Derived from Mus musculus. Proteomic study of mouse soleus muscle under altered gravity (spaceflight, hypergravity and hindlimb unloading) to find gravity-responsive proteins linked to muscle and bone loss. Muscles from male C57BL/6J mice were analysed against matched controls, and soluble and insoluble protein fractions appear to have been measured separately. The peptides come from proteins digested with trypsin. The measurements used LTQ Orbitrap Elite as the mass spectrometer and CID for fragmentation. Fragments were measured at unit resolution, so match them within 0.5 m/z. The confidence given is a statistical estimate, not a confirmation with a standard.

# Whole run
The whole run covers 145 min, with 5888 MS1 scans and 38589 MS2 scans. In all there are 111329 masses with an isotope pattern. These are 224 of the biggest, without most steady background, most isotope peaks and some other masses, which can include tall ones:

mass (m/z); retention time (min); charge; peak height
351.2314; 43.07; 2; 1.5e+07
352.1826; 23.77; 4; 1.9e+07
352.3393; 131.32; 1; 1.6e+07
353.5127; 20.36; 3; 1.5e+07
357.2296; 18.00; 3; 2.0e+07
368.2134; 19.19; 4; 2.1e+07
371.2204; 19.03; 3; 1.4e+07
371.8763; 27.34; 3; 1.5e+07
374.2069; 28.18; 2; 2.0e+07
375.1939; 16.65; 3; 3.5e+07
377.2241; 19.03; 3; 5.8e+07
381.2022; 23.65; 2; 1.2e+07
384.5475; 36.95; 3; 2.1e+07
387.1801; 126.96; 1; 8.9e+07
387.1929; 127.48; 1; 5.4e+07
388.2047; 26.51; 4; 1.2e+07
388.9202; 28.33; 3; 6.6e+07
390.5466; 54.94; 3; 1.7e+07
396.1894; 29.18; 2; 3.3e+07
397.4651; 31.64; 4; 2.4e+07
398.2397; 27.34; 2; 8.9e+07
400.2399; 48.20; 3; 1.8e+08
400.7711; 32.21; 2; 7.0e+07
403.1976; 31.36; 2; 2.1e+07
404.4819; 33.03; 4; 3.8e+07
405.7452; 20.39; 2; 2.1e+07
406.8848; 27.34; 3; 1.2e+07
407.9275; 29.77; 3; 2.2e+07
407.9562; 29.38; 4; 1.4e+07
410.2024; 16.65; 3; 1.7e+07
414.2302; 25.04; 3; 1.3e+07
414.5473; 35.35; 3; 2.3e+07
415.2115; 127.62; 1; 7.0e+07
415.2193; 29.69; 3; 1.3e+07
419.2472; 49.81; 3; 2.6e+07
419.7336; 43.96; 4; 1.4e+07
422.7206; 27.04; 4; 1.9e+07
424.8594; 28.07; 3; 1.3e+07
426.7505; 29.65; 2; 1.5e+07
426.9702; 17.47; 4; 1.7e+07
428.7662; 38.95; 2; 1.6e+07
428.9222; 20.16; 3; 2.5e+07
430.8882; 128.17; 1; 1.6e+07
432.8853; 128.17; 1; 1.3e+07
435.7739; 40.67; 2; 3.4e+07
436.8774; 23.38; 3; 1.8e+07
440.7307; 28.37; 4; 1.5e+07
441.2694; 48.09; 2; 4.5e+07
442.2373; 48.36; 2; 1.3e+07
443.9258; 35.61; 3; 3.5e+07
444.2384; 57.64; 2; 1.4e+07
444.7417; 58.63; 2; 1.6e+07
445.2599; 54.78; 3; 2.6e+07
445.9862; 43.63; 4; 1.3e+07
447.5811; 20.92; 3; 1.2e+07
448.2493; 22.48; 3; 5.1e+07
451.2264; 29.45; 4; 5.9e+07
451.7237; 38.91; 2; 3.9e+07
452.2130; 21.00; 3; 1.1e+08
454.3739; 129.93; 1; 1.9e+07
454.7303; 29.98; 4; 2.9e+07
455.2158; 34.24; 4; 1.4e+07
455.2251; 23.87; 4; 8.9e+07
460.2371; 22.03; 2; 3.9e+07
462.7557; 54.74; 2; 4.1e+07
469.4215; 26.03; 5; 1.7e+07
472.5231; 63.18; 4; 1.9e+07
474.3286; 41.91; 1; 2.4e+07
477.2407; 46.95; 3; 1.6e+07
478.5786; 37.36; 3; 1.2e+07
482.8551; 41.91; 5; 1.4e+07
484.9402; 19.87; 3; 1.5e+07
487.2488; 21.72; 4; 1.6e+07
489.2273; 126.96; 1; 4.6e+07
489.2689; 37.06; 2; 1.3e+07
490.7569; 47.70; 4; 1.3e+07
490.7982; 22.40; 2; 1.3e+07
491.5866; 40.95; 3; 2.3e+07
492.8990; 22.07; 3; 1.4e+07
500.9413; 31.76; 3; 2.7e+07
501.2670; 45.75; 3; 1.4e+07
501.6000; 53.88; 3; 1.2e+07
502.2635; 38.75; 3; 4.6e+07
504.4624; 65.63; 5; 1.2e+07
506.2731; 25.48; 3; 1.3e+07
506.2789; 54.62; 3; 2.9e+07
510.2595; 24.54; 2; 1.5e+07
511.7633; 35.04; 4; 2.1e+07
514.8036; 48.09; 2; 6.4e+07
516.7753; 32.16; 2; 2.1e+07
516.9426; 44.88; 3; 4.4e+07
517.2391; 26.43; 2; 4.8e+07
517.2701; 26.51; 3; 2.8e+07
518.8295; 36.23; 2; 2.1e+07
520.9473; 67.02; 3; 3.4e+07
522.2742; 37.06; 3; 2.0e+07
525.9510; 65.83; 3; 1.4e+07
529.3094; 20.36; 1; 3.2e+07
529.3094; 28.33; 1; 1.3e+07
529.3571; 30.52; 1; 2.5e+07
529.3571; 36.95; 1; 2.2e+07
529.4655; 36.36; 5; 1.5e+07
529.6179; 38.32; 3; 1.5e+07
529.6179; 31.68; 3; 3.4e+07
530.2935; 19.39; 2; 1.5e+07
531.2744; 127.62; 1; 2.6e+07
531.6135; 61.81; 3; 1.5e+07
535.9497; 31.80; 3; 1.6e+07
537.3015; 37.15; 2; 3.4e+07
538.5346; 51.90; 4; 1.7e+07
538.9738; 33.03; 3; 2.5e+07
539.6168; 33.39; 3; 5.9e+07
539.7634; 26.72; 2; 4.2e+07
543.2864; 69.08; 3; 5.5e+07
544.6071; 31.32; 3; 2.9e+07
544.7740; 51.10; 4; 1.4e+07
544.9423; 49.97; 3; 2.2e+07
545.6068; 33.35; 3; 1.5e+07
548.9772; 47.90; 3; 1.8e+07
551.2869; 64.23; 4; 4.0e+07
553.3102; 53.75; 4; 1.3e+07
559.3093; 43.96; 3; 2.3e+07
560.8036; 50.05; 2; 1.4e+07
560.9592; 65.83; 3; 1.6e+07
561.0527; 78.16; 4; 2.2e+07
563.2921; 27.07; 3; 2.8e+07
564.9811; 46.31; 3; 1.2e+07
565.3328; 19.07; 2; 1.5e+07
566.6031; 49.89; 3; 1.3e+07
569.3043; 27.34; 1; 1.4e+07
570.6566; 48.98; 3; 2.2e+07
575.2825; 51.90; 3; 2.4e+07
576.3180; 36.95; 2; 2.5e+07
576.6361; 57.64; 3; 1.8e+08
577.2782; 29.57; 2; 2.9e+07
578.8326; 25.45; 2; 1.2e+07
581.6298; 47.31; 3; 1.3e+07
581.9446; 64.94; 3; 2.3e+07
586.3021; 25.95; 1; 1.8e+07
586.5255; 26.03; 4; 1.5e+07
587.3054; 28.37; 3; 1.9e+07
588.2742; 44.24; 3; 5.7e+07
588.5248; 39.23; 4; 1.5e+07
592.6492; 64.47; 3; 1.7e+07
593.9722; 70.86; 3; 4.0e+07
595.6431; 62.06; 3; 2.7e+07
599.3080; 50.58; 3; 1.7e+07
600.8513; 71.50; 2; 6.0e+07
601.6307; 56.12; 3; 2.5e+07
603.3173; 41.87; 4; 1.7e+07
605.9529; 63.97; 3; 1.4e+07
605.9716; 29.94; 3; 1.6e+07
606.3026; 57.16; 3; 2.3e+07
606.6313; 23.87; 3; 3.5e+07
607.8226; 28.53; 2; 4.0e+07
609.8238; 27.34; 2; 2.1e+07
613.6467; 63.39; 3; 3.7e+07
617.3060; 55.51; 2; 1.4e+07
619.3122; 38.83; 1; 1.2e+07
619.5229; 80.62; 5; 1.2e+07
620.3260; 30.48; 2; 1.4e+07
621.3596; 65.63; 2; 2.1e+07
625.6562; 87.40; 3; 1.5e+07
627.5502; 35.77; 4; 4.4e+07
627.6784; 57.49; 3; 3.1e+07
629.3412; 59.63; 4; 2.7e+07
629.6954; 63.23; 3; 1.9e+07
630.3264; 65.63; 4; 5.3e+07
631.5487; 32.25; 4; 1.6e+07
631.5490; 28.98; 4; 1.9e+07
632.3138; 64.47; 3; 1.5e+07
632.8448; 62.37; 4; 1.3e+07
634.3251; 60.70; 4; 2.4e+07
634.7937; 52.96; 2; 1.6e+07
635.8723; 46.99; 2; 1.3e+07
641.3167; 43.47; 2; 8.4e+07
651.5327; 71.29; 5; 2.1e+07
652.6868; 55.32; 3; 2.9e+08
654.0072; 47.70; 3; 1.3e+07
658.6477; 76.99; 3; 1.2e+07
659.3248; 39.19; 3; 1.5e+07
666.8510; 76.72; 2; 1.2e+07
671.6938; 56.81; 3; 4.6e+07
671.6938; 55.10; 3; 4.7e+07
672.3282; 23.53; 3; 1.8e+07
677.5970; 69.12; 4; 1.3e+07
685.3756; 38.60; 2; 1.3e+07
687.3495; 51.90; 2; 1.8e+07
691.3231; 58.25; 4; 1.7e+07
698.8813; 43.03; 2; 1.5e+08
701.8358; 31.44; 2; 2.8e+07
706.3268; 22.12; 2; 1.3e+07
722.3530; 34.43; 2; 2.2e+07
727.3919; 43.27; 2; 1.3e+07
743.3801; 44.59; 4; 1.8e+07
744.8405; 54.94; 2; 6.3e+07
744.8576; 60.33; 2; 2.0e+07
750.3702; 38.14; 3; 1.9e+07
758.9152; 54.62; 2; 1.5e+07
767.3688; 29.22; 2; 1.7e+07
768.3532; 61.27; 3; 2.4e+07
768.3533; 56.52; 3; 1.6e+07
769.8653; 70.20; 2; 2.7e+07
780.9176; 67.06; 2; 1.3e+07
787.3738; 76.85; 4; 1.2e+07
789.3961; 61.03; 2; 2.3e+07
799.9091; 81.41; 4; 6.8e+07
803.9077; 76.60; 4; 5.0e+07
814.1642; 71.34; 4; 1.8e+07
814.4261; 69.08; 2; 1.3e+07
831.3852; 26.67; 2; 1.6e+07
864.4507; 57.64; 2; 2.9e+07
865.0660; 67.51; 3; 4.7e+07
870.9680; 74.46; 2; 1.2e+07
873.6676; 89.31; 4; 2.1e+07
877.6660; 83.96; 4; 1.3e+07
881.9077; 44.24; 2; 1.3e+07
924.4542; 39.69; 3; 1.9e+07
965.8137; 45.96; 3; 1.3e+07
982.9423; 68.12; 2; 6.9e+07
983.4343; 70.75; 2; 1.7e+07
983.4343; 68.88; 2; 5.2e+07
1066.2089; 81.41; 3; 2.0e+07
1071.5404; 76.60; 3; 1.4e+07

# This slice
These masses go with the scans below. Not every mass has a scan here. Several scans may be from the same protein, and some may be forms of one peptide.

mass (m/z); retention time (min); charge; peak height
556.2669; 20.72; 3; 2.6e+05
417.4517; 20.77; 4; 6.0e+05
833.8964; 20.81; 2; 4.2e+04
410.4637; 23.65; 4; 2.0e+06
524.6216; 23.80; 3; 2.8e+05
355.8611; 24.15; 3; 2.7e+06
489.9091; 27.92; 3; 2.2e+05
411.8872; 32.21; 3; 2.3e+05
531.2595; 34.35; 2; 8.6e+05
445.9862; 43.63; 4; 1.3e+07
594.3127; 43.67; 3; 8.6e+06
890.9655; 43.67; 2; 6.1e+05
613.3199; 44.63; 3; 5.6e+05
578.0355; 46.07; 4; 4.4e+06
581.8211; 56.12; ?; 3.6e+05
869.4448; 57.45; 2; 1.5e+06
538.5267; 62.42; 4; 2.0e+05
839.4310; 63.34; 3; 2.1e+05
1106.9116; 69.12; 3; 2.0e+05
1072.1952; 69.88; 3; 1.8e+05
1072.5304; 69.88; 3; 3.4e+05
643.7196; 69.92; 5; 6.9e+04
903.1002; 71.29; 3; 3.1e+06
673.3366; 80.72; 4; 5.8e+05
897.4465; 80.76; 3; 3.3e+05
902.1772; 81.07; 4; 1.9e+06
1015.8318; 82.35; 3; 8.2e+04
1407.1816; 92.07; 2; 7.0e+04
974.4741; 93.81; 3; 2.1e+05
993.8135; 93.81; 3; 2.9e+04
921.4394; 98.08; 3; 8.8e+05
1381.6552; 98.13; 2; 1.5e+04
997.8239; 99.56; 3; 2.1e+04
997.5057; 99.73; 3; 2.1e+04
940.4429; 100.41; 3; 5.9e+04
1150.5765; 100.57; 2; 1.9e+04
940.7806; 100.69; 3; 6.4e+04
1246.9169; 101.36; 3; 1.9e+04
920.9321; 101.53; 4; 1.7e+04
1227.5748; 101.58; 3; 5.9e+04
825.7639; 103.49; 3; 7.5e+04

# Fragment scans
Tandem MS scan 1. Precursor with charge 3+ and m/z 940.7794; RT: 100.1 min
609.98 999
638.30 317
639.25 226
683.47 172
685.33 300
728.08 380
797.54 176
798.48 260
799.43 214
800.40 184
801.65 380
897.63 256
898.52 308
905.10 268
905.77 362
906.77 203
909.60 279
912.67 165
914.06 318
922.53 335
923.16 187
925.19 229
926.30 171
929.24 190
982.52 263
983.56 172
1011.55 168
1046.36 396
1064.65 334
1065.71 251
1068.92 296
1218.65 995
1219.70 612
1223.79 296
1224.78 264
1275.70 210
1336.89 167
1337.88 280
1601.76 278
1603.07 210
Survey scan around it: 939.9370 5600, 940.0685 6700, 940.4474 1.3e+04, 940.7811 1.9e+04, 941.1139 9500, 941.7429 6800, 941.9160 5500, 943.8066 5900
Top hit: FSK[Carboxymethyl]EEIDQMFAAFPPDVTGNLDYK (0.30)
Assigned peaks:
y11^2: 609.98
y12^2: 683.47
b12^2: 728.08
b13^2: 801.65
y8: 909.60
y11: 1218.65
y11 13C: 1219.70
b23^2: 1337.88

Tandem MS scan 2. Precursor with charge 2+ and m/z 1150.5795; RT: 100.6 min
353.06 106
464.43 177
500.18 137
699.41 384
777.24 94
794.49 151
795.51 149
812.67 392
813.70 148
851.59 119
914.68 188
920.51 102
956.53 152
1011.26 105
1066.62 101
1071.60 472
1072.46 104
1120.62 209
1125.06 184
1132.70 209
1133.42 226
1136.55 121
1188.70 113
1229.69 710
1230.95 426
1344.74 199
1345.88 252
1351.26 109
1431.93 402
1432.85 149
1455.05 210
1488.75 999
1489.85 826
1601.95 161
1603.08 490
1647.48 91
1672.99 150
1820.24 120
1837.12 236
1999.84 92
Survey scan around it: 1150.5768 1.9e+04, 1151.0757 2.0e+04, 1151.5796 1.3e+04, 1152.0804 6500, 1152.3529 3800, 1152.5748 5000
Top hit: no peptide assigned

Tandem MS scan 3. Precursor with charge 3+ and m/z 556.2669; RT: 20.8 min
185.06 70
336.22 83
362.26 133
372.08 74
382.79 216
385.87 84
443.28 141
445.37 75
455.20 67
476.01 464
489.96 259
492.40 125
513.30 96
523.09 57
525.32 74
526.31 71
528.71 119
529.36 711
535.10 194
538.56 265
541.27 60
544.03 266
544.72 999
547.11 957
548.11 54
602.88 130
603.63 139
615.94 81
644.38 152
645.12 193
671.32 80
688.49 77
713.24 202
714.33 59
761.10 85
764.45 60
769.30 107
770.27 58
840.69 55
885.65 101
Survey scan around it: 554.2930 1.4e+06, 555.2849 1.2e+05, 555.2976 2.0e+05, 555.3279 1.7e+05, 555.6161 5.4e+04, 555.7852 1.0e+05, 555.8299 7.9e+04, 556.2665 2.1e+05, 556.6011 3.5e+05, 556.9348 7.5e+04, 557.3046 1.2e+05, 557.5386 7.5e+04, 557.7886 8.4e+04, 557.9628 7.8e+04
Top hit: EIHGHDVDGM[Oxidation]DLGKK (0.99)
Assigned peaks:
b3-H2O: 362.26
y7^2: 382.79
b7-H2O^2: 385.87
b8-H2O^2: 443.28
y4: 445.37
y13^3: 476.01
y9^2: 489.96
y14^3: 513.30
y10^2: 547.11
b11-H2O^2: 602.88
y11^2: 615.94
y12^2: 644.38
b6-H2O: 671.32
y13^2: 713.24
y7: 764.45
y14^2: 769.30

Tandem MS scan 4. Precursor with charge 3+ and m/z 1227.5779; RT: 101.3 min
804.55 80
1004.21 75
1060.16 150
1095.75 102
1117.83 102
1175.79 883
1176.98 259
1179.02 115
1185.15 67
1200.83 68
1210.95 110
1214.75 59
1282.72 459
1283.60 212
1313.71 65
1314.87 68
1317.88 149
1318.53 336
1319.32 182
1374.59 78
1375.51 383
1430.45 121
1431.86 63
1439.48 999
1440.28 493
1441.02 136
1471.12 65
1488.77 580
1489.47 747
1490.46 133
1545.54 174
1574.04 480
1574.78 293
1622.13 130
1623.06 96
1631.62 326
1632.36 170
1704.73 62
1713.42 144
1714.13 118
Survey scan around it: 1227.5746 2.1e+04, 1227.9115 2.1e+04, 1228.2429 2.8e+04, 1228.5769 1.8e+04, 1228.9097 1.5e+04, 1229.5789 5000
Top hit: AGQYDGLVELATIC[Carbamidomethyl]ALC[Carbamidomethyl]NDSSLDFNETKGVYEK (0.90)
Assigned peaks:
b8: 804.55
y18^2: 1060.16
y19^2: 1095.75
y20^2: 1175.79
y31^3: 1185.15
y10: 1214.75
y22^2: 1282.72
b13-H2O: 1313.71
y23^2: 1318.53
y24^2: 1374.59
y25-H2O^2: 1430.45
y25^2: 1439.48
y26^2: 1488.77
y27^2: 1545.54
y28^2: 1574.04
b30^2 or y29-H2O^2: 1622.13
y29^2: 1631.62

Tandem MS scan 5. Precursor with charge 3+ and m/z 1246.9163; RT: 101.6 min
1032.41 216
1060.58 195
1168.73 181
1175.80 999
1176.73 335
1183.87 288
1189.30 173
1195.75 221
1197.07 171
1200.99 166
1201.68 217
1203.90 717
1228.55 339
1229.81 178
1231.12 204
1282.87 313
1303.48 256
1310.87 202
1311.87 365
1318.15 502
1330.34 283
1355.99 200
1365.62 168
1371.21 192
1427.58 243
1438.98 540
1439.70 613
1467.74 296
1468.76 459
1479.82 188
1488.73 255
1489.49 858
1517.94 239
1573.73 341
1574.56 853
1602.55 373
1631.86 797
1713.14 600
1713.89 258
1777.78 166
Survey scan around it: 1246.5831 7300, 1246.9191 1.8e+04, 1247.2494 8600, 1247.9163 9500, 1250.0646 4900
Top hit: unidentified

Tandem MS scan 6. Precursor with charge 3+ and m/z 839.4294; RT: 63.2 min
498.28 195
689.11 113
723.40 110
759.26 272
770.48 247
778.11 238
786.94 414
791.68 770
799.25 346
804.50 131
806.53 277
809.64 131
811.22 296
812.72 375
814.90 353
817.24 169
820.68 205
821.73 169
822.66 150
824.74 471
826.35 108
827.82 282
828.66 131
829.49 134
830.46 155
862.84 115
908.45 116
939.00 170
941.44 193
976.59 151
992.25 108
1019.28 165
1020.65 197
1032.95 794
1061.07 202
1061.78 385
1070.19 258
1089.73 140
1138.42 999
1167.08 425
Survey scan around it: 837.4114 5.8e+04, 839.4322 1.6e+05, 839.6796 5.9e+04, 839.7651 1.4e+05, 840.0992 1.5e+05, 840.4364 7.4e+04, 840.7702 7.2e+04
Top hit: [Carbamidomethyl]-SPPNPENIAPGYSGPLKEIPPER (0.15); alternatively SPPNPE[Carbamidomethyl]NIAPGYSGPLKEIPPER (0.05); alternatively SPPNPENIAPGYSGPLK[Carbamidomethyl]EIPPER (0.05)
Assigned peaks for the leading candidate:
y4: 498.28
y6-NH3: 723.40
y21^3 or b15-H2O^2: 759.26
y14^2: 770.48
y22^3: 791.68
b16^2: 824.74
y16^2: 862.84
y19^2: 1032.95
y20^2: 1089.73
y21^2: 1138.42

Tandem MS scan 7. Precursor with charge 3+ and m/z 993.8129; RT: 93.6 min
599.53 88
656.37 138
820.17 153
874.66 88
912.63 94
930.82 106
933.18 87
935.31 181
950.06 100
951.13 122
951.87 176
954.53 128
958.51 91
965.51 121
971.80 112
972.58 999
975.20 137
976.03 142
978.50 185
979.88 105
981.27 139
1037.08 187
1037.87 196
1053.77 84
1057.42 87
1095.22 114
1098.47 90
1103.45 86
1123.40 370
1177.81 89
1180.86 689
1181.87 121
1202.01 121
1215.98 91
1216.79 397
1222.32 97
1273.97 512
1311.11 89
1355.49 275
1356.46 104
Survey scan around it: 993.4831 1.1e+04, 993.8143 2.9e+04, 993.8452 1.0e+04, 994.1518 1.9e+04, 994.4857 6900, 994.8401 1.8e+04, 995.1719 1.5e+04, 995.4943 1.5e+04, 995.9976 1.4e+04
Top hit: LGVYDADGDGDFDVDDAK[Carboxymethyl]VLLEGPGGLAK (0.35)
Assigned peaks:
y7: 599.53
y18^2: 951.87
y10: 954.53
y20^2: 1037.87
y11: 1053.77
y21^2: 1095.22
y22^2: 1123.40
y23^2: 1180.86
y24^2: 1216.79
y25^2: 1273.97
y26^2: 1355.49

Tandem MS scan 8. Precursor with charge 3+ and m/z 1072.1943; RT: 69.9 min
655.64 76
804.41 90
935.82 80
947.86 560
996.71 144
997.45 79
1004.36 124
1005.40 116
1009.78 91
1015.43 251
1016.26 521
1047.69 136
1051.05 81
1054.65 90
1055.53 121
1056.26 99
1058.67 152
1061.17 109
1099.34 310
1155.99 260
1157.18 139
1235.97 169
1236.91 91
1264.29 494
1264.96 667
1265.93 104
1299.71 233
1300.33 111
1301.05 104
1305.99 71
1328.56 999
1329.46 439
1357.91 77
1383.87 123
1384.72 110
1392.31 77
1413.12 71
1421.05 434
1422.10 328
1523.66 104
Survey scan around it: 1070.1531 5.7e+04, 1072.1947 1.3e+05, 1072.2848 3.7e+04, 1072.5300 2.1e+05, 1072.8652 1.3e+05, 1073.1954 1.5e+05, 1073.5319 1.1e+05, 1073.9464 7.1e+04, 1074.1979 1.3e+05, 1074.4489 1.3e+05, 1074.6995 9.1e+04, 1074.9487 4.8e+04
Top hit: GIGFGQGAGC[Carbamidomethyl]LSTDTGEHLGLQFQQSPKPAR (0.99)
Assigned peaks:
y6: 655.64
y17^2 or y27^3: 947.86
y28^3 or y18-NH3^2: 996.71
y19^2: 1055.53
y9: 1058.67
y20^2: 1099.34
y21^2: 1155.99
y22^2: 1235.97
y23^2: 1264.29
y11 or y24^2: 1299.71
y25^2: 1328.56
y26^2: 1392.31
y27^2: 1421.05

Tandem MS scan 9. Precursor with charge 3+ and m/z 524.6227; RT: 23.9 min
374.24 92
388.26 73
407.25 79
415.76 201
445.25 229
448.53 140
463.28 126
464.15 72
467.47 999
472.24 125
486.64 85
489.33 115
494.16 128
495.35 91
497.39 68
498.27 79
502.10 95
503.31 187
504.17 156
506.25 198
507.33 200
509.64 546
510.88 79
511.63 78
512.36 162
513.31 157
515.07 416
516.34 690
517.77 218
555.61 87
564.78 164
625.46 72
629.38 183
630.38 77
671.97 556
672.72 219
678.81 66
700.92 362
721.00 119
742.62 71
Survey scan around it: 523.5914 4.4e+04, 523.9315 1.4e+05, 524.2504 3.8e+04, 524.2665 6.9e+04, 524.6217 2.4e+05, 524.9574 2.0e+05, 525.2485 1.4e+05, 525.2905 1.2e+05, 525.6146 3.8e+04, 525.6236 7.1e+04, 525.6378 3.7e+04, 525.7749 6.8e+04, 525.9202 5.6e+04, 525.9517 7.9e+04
Top hit: [Carbamidomethyl]-NTKKEGDLLAAQAR (0.35); alternatively NTK[Carbamidomethyl]KEGDLLAAQAR (0.20); alternatively NTKK[Carbamidomethyl]EGDLLAAQAR (0.20)
Assigned peaks for the leading candidate:
y3: 374.24
b7^2: 415.76
y4: 445.25
b8^2: 472.24
y5-H2O: 498.27
b4-NH3: 512.36
y5: 516.34
y6: 629.38
y13^2: 700.92
y7: 742.62

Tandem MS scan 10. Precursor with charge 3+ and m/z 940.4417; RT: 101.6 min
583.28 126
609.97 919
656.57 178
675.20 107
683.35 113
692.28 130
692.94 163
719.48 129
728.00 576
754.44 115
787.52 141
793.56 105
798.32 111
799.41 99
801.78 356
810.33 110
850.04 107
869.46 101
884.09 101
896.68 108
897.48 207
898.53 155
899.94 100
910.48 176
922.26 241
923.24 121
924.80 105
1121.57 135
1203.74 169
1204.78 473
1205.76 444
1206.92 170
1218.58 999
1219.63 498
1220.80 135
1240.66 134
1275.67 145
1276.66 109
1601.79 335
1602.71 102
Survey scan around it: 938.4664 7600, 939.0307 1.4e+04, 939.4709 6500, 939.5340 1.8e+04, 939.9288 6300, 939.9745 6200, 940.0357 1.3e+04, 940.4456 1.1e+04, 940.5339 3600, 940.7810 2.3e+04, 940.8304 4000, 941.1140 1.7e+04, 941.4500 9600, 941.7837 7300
Top hit: no reliable match

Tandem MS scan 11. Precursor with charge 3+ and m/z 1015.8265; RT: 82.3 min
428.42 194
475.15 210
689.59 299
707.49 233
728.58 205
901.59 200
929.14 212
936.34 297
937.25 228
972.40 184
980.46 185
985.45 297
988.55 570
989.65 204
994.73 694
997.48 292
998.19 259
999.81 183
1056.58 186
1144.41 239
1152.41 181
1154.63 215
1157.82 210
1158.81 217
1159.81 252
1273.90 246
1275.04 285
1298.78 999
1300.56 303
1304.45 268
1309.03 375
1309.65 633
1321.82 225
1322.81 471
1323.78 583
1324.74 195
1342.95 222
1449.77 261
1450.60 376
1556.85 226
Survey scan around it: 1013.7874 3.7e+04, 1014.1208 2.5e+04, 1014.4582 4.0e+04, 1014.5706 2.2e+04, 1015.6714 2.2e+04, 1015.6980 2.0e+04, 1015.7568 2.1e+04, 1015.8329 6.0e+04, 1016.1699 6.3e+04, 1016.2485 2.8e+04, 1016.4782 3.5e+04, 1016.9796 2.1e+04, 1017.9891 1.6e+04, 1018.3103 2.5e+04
Top hit: SKIVEYLQSYDEITAM[Oxidation]TGDGVNDAPALK isolated at M+1 (0.15); alternatively SKIVEYLQ[Deamidated]SYDEITAM[Oxidation]TGDGVNDAPALK (0.10)
Assigned peaks for the leading candidate:
y4 or b4: 428.42
y7 or b12^2: 728.58
b17^2: 994.73
y11: 1056.58
y12: 1157.82
b23^2: 1273.90
y13: 1304.45
y24^2 or b24^2: 1309.03
b27^2: 1449.77

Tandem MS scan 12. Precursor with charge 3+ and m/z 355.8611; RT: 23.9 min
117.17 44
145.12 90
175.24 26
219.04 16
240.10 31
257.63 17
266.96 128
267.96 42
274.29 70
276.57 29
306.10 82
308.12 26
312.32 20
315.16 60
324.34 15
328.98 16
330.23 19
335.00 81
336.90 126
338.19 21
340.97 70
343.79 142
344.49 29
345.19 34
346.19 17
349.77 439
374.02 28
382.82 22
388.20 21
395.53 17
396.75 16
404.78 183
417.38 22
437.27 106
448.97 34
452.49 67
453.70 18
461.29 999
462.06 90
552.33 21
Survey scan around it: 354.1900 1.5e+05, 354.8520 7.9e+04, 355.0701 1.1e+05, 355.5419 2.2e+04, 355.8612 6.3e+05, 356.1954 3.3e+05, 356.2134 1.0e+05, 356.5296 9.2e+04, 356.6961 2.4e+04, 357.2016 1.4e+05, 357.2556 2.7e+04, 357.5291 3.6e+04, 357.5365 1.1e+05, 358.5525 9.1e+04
Top hit: GSLK[Carbamidomethyl]ADYVR (0.75)
Assigned peaks:
a2: 117.17
b2: 145.12
y1: 175.24
b3-H2O: 240.10
y2: 274.29
y5^2: 312.32
y8^3: 336.90
precursor-H2O^3: 349.77
y6^2: 404.78
y3: 437.27
y7^2: 461.29
y4: 552.33

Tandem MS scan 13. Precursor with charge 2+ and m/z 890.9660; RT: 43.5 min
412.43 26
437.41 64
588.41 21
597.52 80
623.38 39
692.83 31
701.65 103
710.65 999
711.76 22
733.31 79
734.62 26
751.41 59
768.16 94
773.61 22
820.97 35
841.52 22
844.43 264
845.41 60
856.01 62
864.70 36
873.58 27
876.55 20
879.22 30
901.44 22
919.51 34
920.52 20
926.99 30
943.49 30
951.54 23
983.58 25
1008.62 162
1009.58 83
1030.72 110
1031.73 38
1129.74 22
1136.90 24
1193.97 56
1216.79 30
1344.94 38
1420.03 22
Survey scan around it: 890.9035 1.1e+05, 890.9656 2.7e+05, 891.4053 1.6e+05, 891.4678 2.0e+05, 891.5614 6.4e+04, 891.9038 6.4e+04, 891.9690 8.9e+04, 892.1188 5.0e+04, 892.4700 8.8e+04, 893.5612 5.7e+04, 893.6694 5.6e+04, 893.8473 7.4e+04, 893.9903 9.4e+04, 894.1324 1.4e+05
Top hit: VFDPEGKGSLKADYVR (0.99)
Assigned peaks:
y3: 437.41
b5: 588.41
y11^2: 597.52
y5: 623.38
y13-H2O^2: 701.65
y13^2: 710.65
y6-NH3: 734.62
y6: 751.41
y14^2: 768.16
b7: 773.61
y15^2: 841.52
y7: 864.70
y8: 951.54
y9: 1008.62
y9 13C: 1009.58
b10: 1030.72
b10 13C: 1031.73
y10: 1136.90
y11: 1193.97
b13: 1344.94
y13: 1420.03

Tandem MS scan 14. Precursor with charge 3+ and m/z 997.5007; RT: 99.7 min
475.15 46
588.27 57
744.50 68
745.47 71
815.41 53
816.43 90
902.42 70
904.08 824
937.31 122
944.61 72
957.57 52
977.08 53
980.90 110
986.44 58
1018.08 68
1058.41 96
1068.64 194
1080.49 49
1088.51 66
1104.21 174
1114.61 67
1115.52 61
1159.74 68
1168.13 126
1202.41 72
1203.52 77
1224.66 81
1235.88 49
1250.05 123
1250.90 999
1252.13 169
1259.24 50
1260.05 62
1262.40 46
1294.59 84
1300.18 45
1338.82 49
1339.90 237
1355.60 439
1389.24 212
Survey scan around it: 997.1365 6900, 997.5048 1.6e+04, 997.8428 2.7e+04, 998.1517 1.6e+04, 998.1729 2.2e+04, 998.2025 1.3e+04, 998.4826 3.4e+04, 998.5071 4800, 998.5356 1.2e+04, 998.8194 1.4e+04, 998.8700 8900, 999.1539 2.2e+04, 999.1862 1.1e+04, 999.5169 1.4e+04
Top hit: SQVNDLQATFSGIHSFQDLSAGVLAQTR (0.90)
Assigned peaks:
y4: 475.15
y5: 588.27
y7: 744.50
y23^3: 816.43
y9: 902.42
b9: 957.57
b20^2: 1088.51
b24-NH3^2 or b24-H2O^2: 1250.05
b25^2: 1294.59
y25^2: 1338.82

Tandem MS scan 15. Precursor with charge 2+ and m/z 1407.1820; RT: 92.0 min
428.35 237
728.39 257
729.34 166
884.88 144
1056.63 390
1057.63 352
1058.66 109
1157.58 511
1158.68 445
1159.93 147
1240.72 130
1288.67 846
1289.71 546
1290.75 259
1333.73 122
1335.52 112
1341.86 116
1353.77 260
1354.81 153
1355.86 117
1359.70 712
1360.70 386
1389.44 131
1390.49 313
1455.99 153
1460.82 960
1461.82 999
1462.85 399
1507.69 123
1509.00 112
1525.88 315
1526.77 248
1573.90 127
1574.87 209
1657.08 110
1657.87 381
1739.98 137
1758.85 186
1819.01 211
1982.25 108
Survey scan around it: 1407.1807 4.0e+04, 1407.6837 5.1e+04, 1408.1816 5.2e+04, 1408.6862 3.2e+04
Top hit: IVEYLQSYDEITAMTGDGVNDAPALK (0.90)
Assigned peaks:
y4: 428.35
y7 or b6-H2O: 728.39
y11: 1056.63
y12: 1157.58
y12 13C: 1158.68
b10: 1240.72
y13: 1288.67
y13 13C: 1289.71
b11-H2O: 1335.52
y25-H2O^2 or y14-H2O: 1341.86
b11: 1353.77
b11 13C: 1354.81
y14: 1359.70
y14 13C: 1360.70
y15: 1460.82
y15 13C: 1461.82
b13-H2O: 1507.69
b13: 1525.88
b13 13C: 1526.77
y16: 1573.90
b14: 1657.08
b15-H2O: 1739.98

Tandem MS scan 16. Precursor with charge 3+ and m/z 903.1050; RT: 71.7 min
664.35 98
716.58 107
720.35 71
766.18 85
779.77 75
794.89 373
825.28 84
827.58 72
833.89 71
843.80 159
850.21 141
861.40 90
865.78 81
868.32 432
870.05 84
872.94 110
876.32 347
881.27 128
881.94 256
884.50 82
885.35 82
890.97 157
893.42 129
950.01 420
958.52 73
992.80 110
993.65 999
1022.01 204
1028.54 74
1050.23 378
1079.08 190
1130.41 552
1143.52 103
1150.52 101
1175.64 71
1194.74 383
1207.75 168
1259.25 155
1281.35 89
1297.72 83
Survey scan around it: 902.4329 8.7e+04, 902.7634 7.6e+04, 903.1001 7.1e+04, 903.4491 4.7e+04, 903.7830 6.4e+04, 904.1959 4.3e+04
Top hit: KRIEGGSSN[Deamidated]VFSM[Oxidation]FEQTQIQEFK (0.70); alternatively KR[Deamidated]IEGGSSNVFSM[Oxidation]FEQTQIQEFK (0.05)
Assigned peaks for the leading candidate:
y5: 664.35
y12^2: 766.18
b14^2: 779.77
b15^2: 843.80
y7: 893.42
b17^2: 958.52
b19^2: 1079.08
b20^2: 1143.52
y9: 1150.52
b21^2: 1207.75
b22^2 or y22-H2O^2: 1281.35
y10: 1297.72

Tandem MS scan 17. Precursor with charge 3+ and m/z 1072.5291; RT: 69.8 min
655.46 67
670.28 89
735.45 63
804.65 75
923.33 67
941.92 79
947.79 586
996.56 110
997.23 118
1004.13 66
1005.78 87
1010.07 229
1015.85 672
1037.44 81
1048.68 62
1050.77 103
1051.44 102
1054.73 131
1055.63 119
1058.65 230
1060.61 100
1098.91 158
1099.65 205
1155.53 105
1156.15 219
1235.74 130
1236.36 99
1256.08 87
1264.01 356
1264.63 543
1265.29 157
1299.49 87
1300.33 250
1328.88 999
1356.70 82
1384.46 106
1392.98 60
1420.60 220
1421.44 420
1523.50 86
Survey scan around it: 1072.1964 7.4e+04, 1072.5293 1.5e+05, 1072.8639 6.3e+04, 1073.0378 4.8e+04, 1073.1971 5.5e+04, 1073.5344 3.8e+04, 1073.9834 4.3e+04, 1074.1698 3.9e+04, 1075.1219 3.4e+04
Top hit: GIGFGQGAGC[Carbamidomethyl]LSTDTGEHLGLQFQQSPKPAR isolated at M+1 (0.85)
Assigned peaks:
y6: 655.46
b8-H2O: 670.28
y13^2: 735.45
y17^2 or y27^3: 947.79
y29^3: 1015.85
y9: 1058.65
y20^2: 1098.91
y21^2: 1155.53
y22^2: 1235.74
y23^2: 1264.01
y24^2 or y11: 1299.49
y12: 1356.70
y27^2: 1420.60

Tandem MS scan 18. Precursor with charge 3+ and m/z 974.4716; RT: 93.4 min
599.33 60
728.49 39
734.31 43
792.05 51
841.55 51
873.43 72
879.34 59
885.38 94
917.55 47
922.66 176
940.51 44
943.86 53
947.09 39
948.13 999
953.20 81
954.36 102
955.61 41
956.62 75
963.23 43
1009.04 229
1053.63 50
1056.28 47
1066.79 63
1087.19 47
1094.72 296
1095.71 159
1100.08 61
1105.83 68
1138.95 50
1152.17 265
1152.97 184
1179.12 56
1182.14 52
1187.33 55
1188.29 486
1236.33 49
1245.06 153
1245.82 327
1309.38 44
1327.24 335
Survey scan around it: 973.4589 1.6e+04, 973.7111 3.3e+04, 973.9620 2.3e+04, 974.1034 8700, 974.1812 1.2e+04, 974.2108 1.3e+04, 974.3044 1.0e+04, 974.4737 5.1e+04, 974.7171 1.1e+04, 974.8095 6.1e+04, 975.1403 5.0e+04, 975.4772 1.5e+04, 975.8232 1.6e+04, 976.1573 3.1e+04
Top hit: LGVYDADGDGDFDVDDAKVLLEGPGGLAK (0.90)
Assigned peaks:
y7: 599.33
y8: 728.49
b7: 734.31
y9: 841.55
y18^2: 922.66
y10: 954.36
b10: 963.23
y11: 1053.63
y22^2: 1094.72
y23^2: 1152.17
y25^2: 1245.06

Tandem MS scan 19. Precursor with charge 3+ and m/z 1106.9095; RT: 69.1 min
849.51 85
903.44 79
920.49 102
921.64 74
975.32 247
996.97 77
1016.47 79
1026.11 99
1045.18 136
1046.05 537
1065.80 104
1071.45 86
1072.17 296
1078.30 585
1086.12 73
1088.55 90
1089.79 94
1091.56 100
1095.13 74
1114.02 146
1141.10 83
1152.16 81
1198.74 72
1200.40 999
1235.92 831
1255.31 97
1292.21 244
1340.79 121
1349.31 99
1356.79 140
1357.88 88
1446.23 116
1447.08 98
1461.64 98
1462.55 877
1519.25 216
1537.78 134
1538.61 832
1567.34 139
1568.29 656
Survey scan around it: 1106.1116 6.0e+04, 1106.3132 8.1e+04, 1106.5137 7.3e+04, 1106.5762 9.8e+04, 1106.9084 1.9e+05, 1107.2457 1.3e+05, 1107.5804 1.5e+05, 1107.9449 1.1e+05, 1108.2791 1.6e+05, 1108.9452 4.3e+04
Top hit: SPPNPENIAPGYSGPLKEIPPERFN[Deamidated]TTAVPK (0.55)
Assigned peaks:
b8: 849.51
b9-NH3: 903.44
b9: 920.49
b9 13C: 921.64
y27^3: 975.32
y9-H2O: 1016.47
b29^3: 1026.11
y30^3 or b21^2: 1078.30
y22^2: 1200.40
y23^2: 1235.92
y24^2: 1292.21
y25^2: 1349.31
y27^2: 1462.55
y28^2: 1519.25
b29^2: 1538.61
y29^2: 1568.29

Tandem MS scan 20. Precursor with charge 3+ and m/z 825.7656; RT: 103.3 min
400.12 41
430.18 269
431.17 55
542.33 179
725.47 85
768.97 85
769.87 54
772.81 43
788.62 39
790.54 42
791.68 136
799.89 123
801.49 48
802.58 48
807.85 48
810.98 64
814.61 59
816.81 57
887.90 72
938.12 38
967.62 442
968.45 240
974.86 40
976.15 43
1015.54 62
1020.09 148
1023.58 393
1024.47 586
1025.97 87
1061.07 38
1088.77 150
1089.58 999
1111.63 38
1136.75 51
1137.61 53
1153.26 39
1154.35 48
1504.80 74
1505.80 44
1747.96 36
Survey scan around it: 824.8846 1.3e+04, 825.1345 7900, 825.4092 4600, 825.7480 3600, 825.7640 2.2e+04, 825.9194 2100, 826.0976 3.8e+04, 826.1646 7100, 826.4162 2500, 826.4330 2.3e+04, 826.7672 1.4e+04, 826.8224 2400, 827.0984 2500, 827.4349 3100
Top hit: [Carbamidomethyl]-LKGADPEETILNAFKVFDPEGK (0.25); alternatively LK[Carbamidomethyl]GADPEETILNAFKVFDPEGK (0.10)
Assigned peaks for the leading candidate:
y4: 430.18
y4 13C: 431.17
b5: 542.33
y7: 791.68
y17^2: 967.62
b18^2: 1023.58
y20^2: 1088.77
b10: 1111.63
b20^2: 1136.75
y10: 1137.61
y21^2: 1153.26

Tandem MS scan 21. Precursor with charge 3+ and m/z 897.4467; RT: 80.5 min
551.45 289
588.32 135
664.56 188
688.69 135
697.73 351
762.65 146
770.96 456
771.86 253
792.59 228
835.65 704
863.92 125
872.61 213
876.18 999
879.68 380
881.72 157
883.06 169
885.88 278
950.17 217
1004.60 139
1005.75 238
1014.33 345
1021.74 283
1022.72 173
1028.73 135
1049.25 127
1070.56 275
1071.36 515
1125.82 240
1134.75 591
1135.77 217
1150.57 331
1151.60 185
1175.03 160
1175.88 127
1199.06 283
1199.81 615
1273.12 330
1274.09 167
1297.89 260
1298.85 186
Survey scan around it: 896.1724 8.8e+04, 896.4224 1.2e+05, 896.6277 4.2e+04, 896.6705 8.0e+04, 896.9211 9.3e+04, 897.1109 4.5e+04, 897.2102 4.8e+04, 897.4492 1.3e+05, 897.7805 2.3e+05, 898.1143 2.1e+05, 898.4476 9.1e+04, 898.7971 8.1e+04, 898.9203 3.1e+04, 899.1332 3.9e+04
Top hit: KRIEGGSSNVFSMFEQTQIQEFK (0.99)
Assigned peaks:
y4: 551.45
b11^2: 588.32
y5: 664.56
b13-H2O^2: 688.69
b13^2: 697.73
b14^2: 770.96
y6: 792.59
b15^2: 835.65
y14-H2O^2: 872.61
y14^2: 881.72
b17^2: 950.17
b18^2: 1014.33
y8: 1021.74
y8 13C: 1022.72
b10: 1028.73
b19^2: 1070.56
b20-H2O^2: 1125.82
b20^2: 1134.75
y9: 1150.57
y9 13C: 1151.60
y10: 1297.89
y10 13C: 1298.85

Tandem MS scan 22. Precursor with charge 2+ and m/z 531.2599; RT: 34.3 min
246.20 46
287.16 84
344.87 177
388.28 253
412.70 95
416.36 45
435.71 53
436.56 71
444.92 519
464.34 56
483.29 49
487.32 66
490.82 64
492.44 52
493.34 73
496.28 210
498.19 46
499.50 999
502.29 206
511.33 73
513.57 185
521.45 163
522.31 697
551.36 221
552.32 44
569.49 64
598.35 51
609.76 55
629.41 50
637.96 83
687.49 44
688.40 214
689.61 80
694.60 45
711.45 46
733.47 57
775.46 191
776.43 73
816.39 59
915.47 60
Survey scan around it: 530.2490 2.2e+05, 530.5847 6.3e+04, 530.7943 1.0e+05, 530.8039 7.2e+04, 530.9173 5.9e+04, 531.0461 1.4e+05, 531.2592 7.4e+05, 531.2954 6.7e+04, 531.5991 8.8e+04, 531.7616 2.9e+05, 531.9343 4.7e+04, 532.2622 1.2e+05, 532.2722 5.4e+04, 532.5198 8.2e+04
Top hit: [Acetyl]-MLSHSAM[Oxidation]VK (0.99)
Assigned peaks:
y2: 246.20
b2: 287.16
y6^2: 344.87
y7^2: 388.28
y8^2: 444.92
y4: 464.34
a4: 483.29
b4-H2O: 493.34
b4: 511.33
precursor-H2O^2: 522.31
y5: 551.36
y5 13C: 552.32
b5: 598.35
y6: 688.40
y7: 775.46
y7 13C: 776.43
b7: 816.39
b8: 915.47

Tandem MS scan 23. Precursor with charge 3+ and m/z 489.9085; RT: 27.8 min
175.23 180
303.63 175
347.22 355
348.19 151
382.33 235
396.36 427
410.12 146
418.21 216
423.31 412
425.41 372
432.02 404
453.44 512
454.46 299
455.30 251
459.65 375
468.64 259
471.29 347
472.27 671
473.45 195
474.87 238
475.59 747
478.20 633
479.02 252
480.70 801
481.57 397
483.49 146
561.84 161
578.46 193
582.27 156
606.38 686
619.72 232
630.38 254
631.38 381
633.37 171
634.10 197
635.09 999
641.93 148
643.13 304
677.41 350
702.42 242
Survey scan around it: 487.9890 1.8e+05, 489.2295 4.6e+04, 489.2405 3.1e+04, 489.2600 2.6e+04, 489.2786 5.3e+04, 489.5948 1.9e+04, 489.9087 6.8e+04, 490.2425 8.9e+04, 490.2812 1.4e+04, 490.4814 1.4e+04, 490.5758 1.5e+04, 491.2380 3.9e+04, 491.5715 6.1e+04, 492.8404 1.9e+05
Top hit: AQINHNIAMQN[Deamidated]GR (0.98)
Assigned peaks:
y1: 175.23
y3: 347.22
b8^2: 432.02
y10^2: 578.46
y5: 606.38
y11^2: 635.09
y6: 677.41

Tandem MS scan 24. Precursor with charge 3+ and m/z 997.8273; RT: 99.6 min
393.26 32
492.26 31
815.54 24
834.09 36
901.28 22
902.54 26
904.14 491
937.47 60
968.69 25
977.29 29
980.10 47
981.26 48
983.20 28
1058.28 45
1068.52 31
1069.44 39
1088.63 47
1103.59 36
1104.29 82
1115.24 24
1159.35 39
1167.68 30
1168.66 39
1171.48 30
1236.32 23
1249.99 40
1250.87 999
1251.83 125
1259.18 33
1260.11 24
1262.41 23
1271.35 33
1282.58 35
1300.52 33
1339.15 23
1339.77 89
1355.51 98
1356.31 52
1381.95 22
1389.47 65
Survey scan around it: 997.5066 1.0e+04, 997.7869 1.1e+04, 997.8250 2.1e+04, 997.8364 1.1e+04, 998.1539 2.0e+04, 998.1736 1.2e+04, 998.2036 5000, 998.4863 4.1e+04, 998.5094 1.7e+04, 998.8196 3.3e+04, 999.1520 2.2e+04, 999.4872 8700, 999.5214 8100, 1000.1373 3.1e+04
Top hit: SQVNDLQATFSGIHSFQ[Deamidated]DLSAGVLAQTR (0.25); alternatively SQVN[Deamidated]DLQATFSGIHSFQDLSAGVLAQTR (0.20)
Assigned peaks for the leading candidate:
y8: 815.54
y17^2: 901.28
y9: 902.54
y20^2: 1068.52
y21^2: 1104.29
b24^2: 1259.18
y25^2: 1339.15

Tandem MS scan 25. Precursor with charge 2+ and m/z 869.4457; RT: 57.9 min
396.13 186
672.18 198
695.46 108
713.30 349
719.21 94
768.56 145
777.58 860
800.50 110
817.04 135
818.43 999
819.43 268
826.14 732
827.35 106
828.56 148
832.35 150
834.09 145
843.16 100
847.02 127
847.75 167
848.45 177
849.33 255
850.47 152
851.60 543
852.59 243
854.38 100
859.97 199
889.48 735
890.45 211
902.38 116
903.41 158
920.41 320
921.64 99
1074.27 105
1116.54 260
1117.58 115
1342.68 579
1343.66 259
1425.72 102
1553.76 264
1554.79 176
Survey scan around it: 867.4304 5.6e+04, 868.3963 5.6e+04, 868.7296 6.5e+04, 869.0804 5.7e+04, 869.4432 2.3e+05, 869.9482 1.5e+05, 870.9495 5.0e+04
Top hit: SPPNPENIAPGYSGPLK (0.90)
Assigned peaks:
b4: 396.13
b7-NH3: 719.21
y15-H2O^2: 768.56
y15^2: 777.58
y16-H2O^2: 817.04
y8: 818.43
y8 13C: 819.43
y16^2: 826.14
b8-NH3: 832.35
b8: 849.33
b8 13C: 850.47
y9: 889.48
y9 13C: 890.45
b9-H2O: 902.38
b9-NH3: 903.41
b9: 920.41
y11: 1116.54
y11 13C: 1117.58
y13: 1342.68
y13 13C: 1343.66
y15: 1553.76
y15 13C: 1554.79

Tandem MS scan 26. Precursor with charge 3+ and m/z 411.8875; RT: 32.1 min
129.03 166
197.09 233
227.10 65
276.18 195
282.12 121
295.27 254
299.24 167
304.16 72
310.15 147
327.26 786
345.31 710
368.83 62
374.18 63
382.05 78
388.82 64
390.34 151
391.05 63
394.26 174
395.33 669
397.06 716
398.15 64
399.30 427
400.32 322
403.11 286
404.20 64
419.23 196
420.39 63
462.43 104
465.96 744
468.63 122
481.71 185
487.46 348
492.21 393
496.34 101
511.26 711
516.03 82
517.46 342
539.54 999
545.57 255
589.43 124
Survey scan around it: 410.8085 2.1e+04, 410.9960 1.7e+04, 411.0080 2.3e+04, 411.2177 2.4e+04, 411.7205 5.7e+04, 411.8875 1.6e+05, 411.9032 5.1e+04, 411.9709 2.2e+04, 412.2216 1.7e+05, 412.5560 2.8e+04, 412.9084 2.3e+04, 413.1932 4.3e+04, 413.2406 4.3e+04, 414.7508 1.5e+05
Top hit: [Carbamidomethyl]-VFDPEGKGSLK (0.80)
Assigned peaks:
a1 or y1-H2O: 129.03
a2: 276.18
y6^2: 295.27
b2: 304.16
b3: 419.23
b3 13C: 420.39
y9^2: 465.96
y10^2: 539.54
y6: 589.43

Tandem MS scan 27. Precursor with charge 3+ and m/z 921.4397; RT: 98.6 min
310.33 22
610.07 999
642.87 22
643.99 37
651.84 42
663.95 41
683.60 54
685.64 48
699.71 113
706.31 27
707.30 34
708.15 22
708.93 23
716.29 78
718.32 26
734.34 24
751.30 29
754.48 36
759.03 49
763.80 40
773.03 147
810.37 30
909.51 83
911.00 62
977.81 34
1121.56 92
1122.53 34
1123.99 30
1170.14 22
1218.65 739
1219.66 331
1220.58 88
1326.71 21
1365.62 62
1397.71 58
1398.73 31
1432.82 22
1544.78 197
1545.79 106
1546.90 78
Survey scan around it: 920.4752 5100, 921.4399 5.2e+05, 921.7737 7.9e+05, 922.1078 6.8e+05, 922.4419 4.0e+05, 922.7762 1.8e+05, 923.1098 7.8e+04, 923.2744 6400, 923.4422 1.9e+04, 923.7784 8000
Top hit: FSKEEIDQMFAAFPPDVTGNLDYK (0.99)
Assigned peaks:
y2: 310.33
y11^2: 610.07
b11^2: 663.95
y12^2: 683.60
b12^2: 699.71
b6: 734.34
y14^2: 754.48
b13^2: 773.03
y7: 810.37
y8: 909.51
y10: 1121.56
y10 13C: 1122.53
y11: 1218.65
y11 13C: 1219.66
b11: 1326.71
y12: 1365.62
b12: 1397.71
b12 13C: 1398.73
b13: 1544.78
b13 13C: 1545.79

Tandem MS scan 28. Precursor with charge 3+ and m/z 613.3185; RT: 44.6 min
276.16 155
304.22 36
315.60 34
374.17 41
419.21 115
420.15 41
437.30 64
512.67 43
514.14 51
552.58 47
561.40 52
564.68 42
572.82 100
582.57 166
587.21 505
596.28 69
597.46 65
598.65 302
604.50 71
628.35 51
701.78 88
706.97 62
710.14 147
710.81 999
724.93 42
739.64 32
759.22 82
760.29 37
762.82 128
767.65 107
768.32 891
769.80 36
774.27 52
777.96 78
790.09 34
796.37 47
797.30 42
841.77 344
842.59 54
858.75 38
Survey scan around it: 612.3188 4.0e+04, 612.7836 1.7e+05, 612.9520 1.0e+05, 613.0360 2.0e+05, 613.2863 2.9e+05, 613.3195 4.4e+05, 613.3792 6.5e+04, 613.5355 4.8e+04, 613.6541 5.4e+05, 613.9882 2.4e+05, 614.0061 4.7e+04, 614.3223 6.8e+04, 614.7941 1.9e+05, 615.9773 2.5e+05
Top hit: [Carbamidomethyl]-VFDPEGKGSLKADYVR (0.40)
Assigned peaks:
a2: 276.16
b2: 304.22
b3: 419.21
b3 13C: 420.15
y3: 437.30
y13^2: 710.81
y14-H2O^2 or y14-NH3^2: 759.22
y14^2: 768.32
y15^2: 841.77

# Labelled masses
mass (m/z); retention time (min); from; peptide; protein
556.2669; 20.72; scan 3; EIHGHDVDGM[Oxidation]DLGKK; Myoz2
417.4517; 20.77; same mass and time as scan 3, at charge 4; EIHGHDVDGM[Oxidation]DLGKK; Myoz2
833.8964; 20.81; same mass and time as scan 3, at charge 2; EIHGHDVDGM[Oxidation]DLGKK; Myoz2
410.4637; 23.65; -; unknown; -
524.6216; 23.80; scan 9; [Carbamidomethyl]-NTKKEGDLLAAQAR (only a guess); Lmna, if the peptide is right
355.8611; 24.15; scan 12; GSLK[Carbamidomethyl]ADYVR (uncertain); Myl2, if the peptide is right
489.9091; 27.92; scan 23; AQINHNIAMQN[Deamidated]GR; Myoz2
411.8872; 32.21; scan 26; [Carbamidomethyl]-VFDPEGKGSLK (uncertain); Myl2, if the peptide is right
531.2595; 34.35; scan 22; [Acetyl]-MLSHSAM[Oxidation]VK; Myoz2
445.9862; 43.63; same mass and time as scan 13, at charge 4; VFDPEGKGSLKADYVR; Myl2
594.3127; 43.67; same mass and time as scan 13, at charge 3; VFDPEGKGSLKADYVR; Myl2
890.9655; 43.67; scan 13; VFDPEGKGSLKADYVR; Myl2
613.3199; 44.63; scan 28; [Carbamidomethyl]-VFDPEGKGSLKADYVR (only a guess); Myl2, if the peptide is right
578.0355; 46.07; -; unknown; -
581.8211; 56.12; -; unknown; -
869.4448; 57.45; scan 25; SPPNPENIAPGYSGPLK; Myoz2
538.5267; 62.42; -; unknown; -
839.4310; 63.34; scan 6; [Carbamidomethyl]-SPPNPENIAPGYSGPLKEIPPER (only a guess); Myoz2, if the peptide is right
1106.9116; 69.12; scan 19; SPPNPENIAPGYSGPLKEIPPERFN[Deamidated]TTAVPK (uncertain); Myoz2, if the peptide is right
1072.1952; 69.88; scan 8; GIGFGQGAGC[Carbamidomethyl]LSTDTGEHLGLQFQQSPKPAR; Csrp3
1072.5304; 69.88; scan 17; GIGFGQGAGC[Carbamidomethyl]LSTDTGEHLGLQFQQSPKPAR isolated at M+1; Csrp3
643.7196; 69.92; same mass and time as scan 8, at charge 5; GIGFGQGAGC[Carbamidomethyl]LSTDTGEHLGLQFQQSPKPAR; Csrp3
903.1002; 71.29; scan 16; KRIEGGSSN[Deamidated]VFSM[Oxidation]FEQTQIQEFK (uncertain); Myl2, if the peptide is right
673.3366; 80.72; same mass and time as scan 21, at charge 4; KRIEGGSSNVFSMFEQTQIQEFK; Myl2
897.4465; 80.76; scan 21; KRIEGGSSNVFSMFEQTQIQEFK; Myl2
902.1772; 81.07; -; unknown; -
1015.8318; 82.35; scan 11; SKIVEYLQSYDEITAM[Oxidation]TGDGVNDAPALK isolated at M+1 (only a guess); Atp2a1, if the peptide is right
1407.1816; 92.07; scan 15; IVEYLQSYDEITAMTGDGVNDAPALK; Atp2a1
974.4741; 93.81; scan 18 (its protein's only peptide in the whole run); LGVYDADGDGDFDVDDAKVLLEGPGGLAK; Asph (or a close relative) (rests on one peptide)
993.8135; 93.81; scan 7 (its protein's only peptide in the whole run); LGVYDADGDGDFDVDDAK[Carboxymethyl]VLLEGPGGLAK (only a guess); Asph (or a close relative), if the peptide is right (rests on one peptide)
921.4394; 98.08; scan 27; FSKEEIDQMFAAFPPDVTGNLDYK; Myl2
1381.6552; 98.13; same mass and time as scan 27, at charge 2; FSKEEIDQMFAAFPPDVTGNLDYK; Myl2
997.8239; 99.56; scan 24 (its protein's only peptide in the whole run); SQVNDLQATFSGIHSFQ[Deamidated]DLSAGVLAQTR (only a guess); Plin3, if the peptide is right (rests on one peptide)
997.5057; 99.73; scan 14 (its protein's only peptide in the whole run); SQVNDLQATFSGIHSFQDLSAGVLAQTR; Plin3 (rests on one peptide)
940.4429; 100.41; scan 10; unknown; -
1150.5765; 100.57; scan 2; unknown; -
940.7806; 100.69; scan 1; FSK[Carboxymethyl]EEIDQMFAAFPPDVTGNLDYK (only a guess); Myl2, if the peptide is right
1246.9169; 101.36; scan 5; unknown; -
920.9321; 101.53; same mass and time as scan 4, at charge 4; AGQYDGLVELATIC[Carbamidomethyl]ALC[Carbamidomethyl]NDSSLDFNETKGVYEK; Atp2a1
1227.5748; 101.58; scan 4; AGQYDGLVELATIC[Carbamidomethyl]ALC[Carbamidomethyl]NDSSLDFNETKGVYEK; Atp2a1
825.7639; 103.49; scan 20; [Carbamidomethyl]-LKGADPEETILNAFKVFDPEGK (only a guess); Myl2, if the peptide is right

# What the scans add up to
- Scans 3, 22, 23 and 25: 4 peptides of Myozenin-2 (Myoz2, Q9JJW5). These scans cover residues 1-9, 21-35, 79-91 and 116-132 of its 264 residues. Scans 6 and 19 may belong here too.
- Scans 4 and 15: 2 peptides of Sarcoplasmic/endoplasmic reticulum calcium ATPase 1 (Atp2a1, Q8R429). These scans cover residues 404-436 and 687-712 of its 994 residues. Scan 11 may belong here too.
- Scans 13, 21 and 27: 3 peptides of Myosin regulatory light chain 2, ventricular/cardiac muscle isoform (Myl2, P51667). These scans cover residues 8-30, 105-120 and 130-153 of its 166 residues. Scans 1, 12, 16, 20, 26 and 28 may belong here too.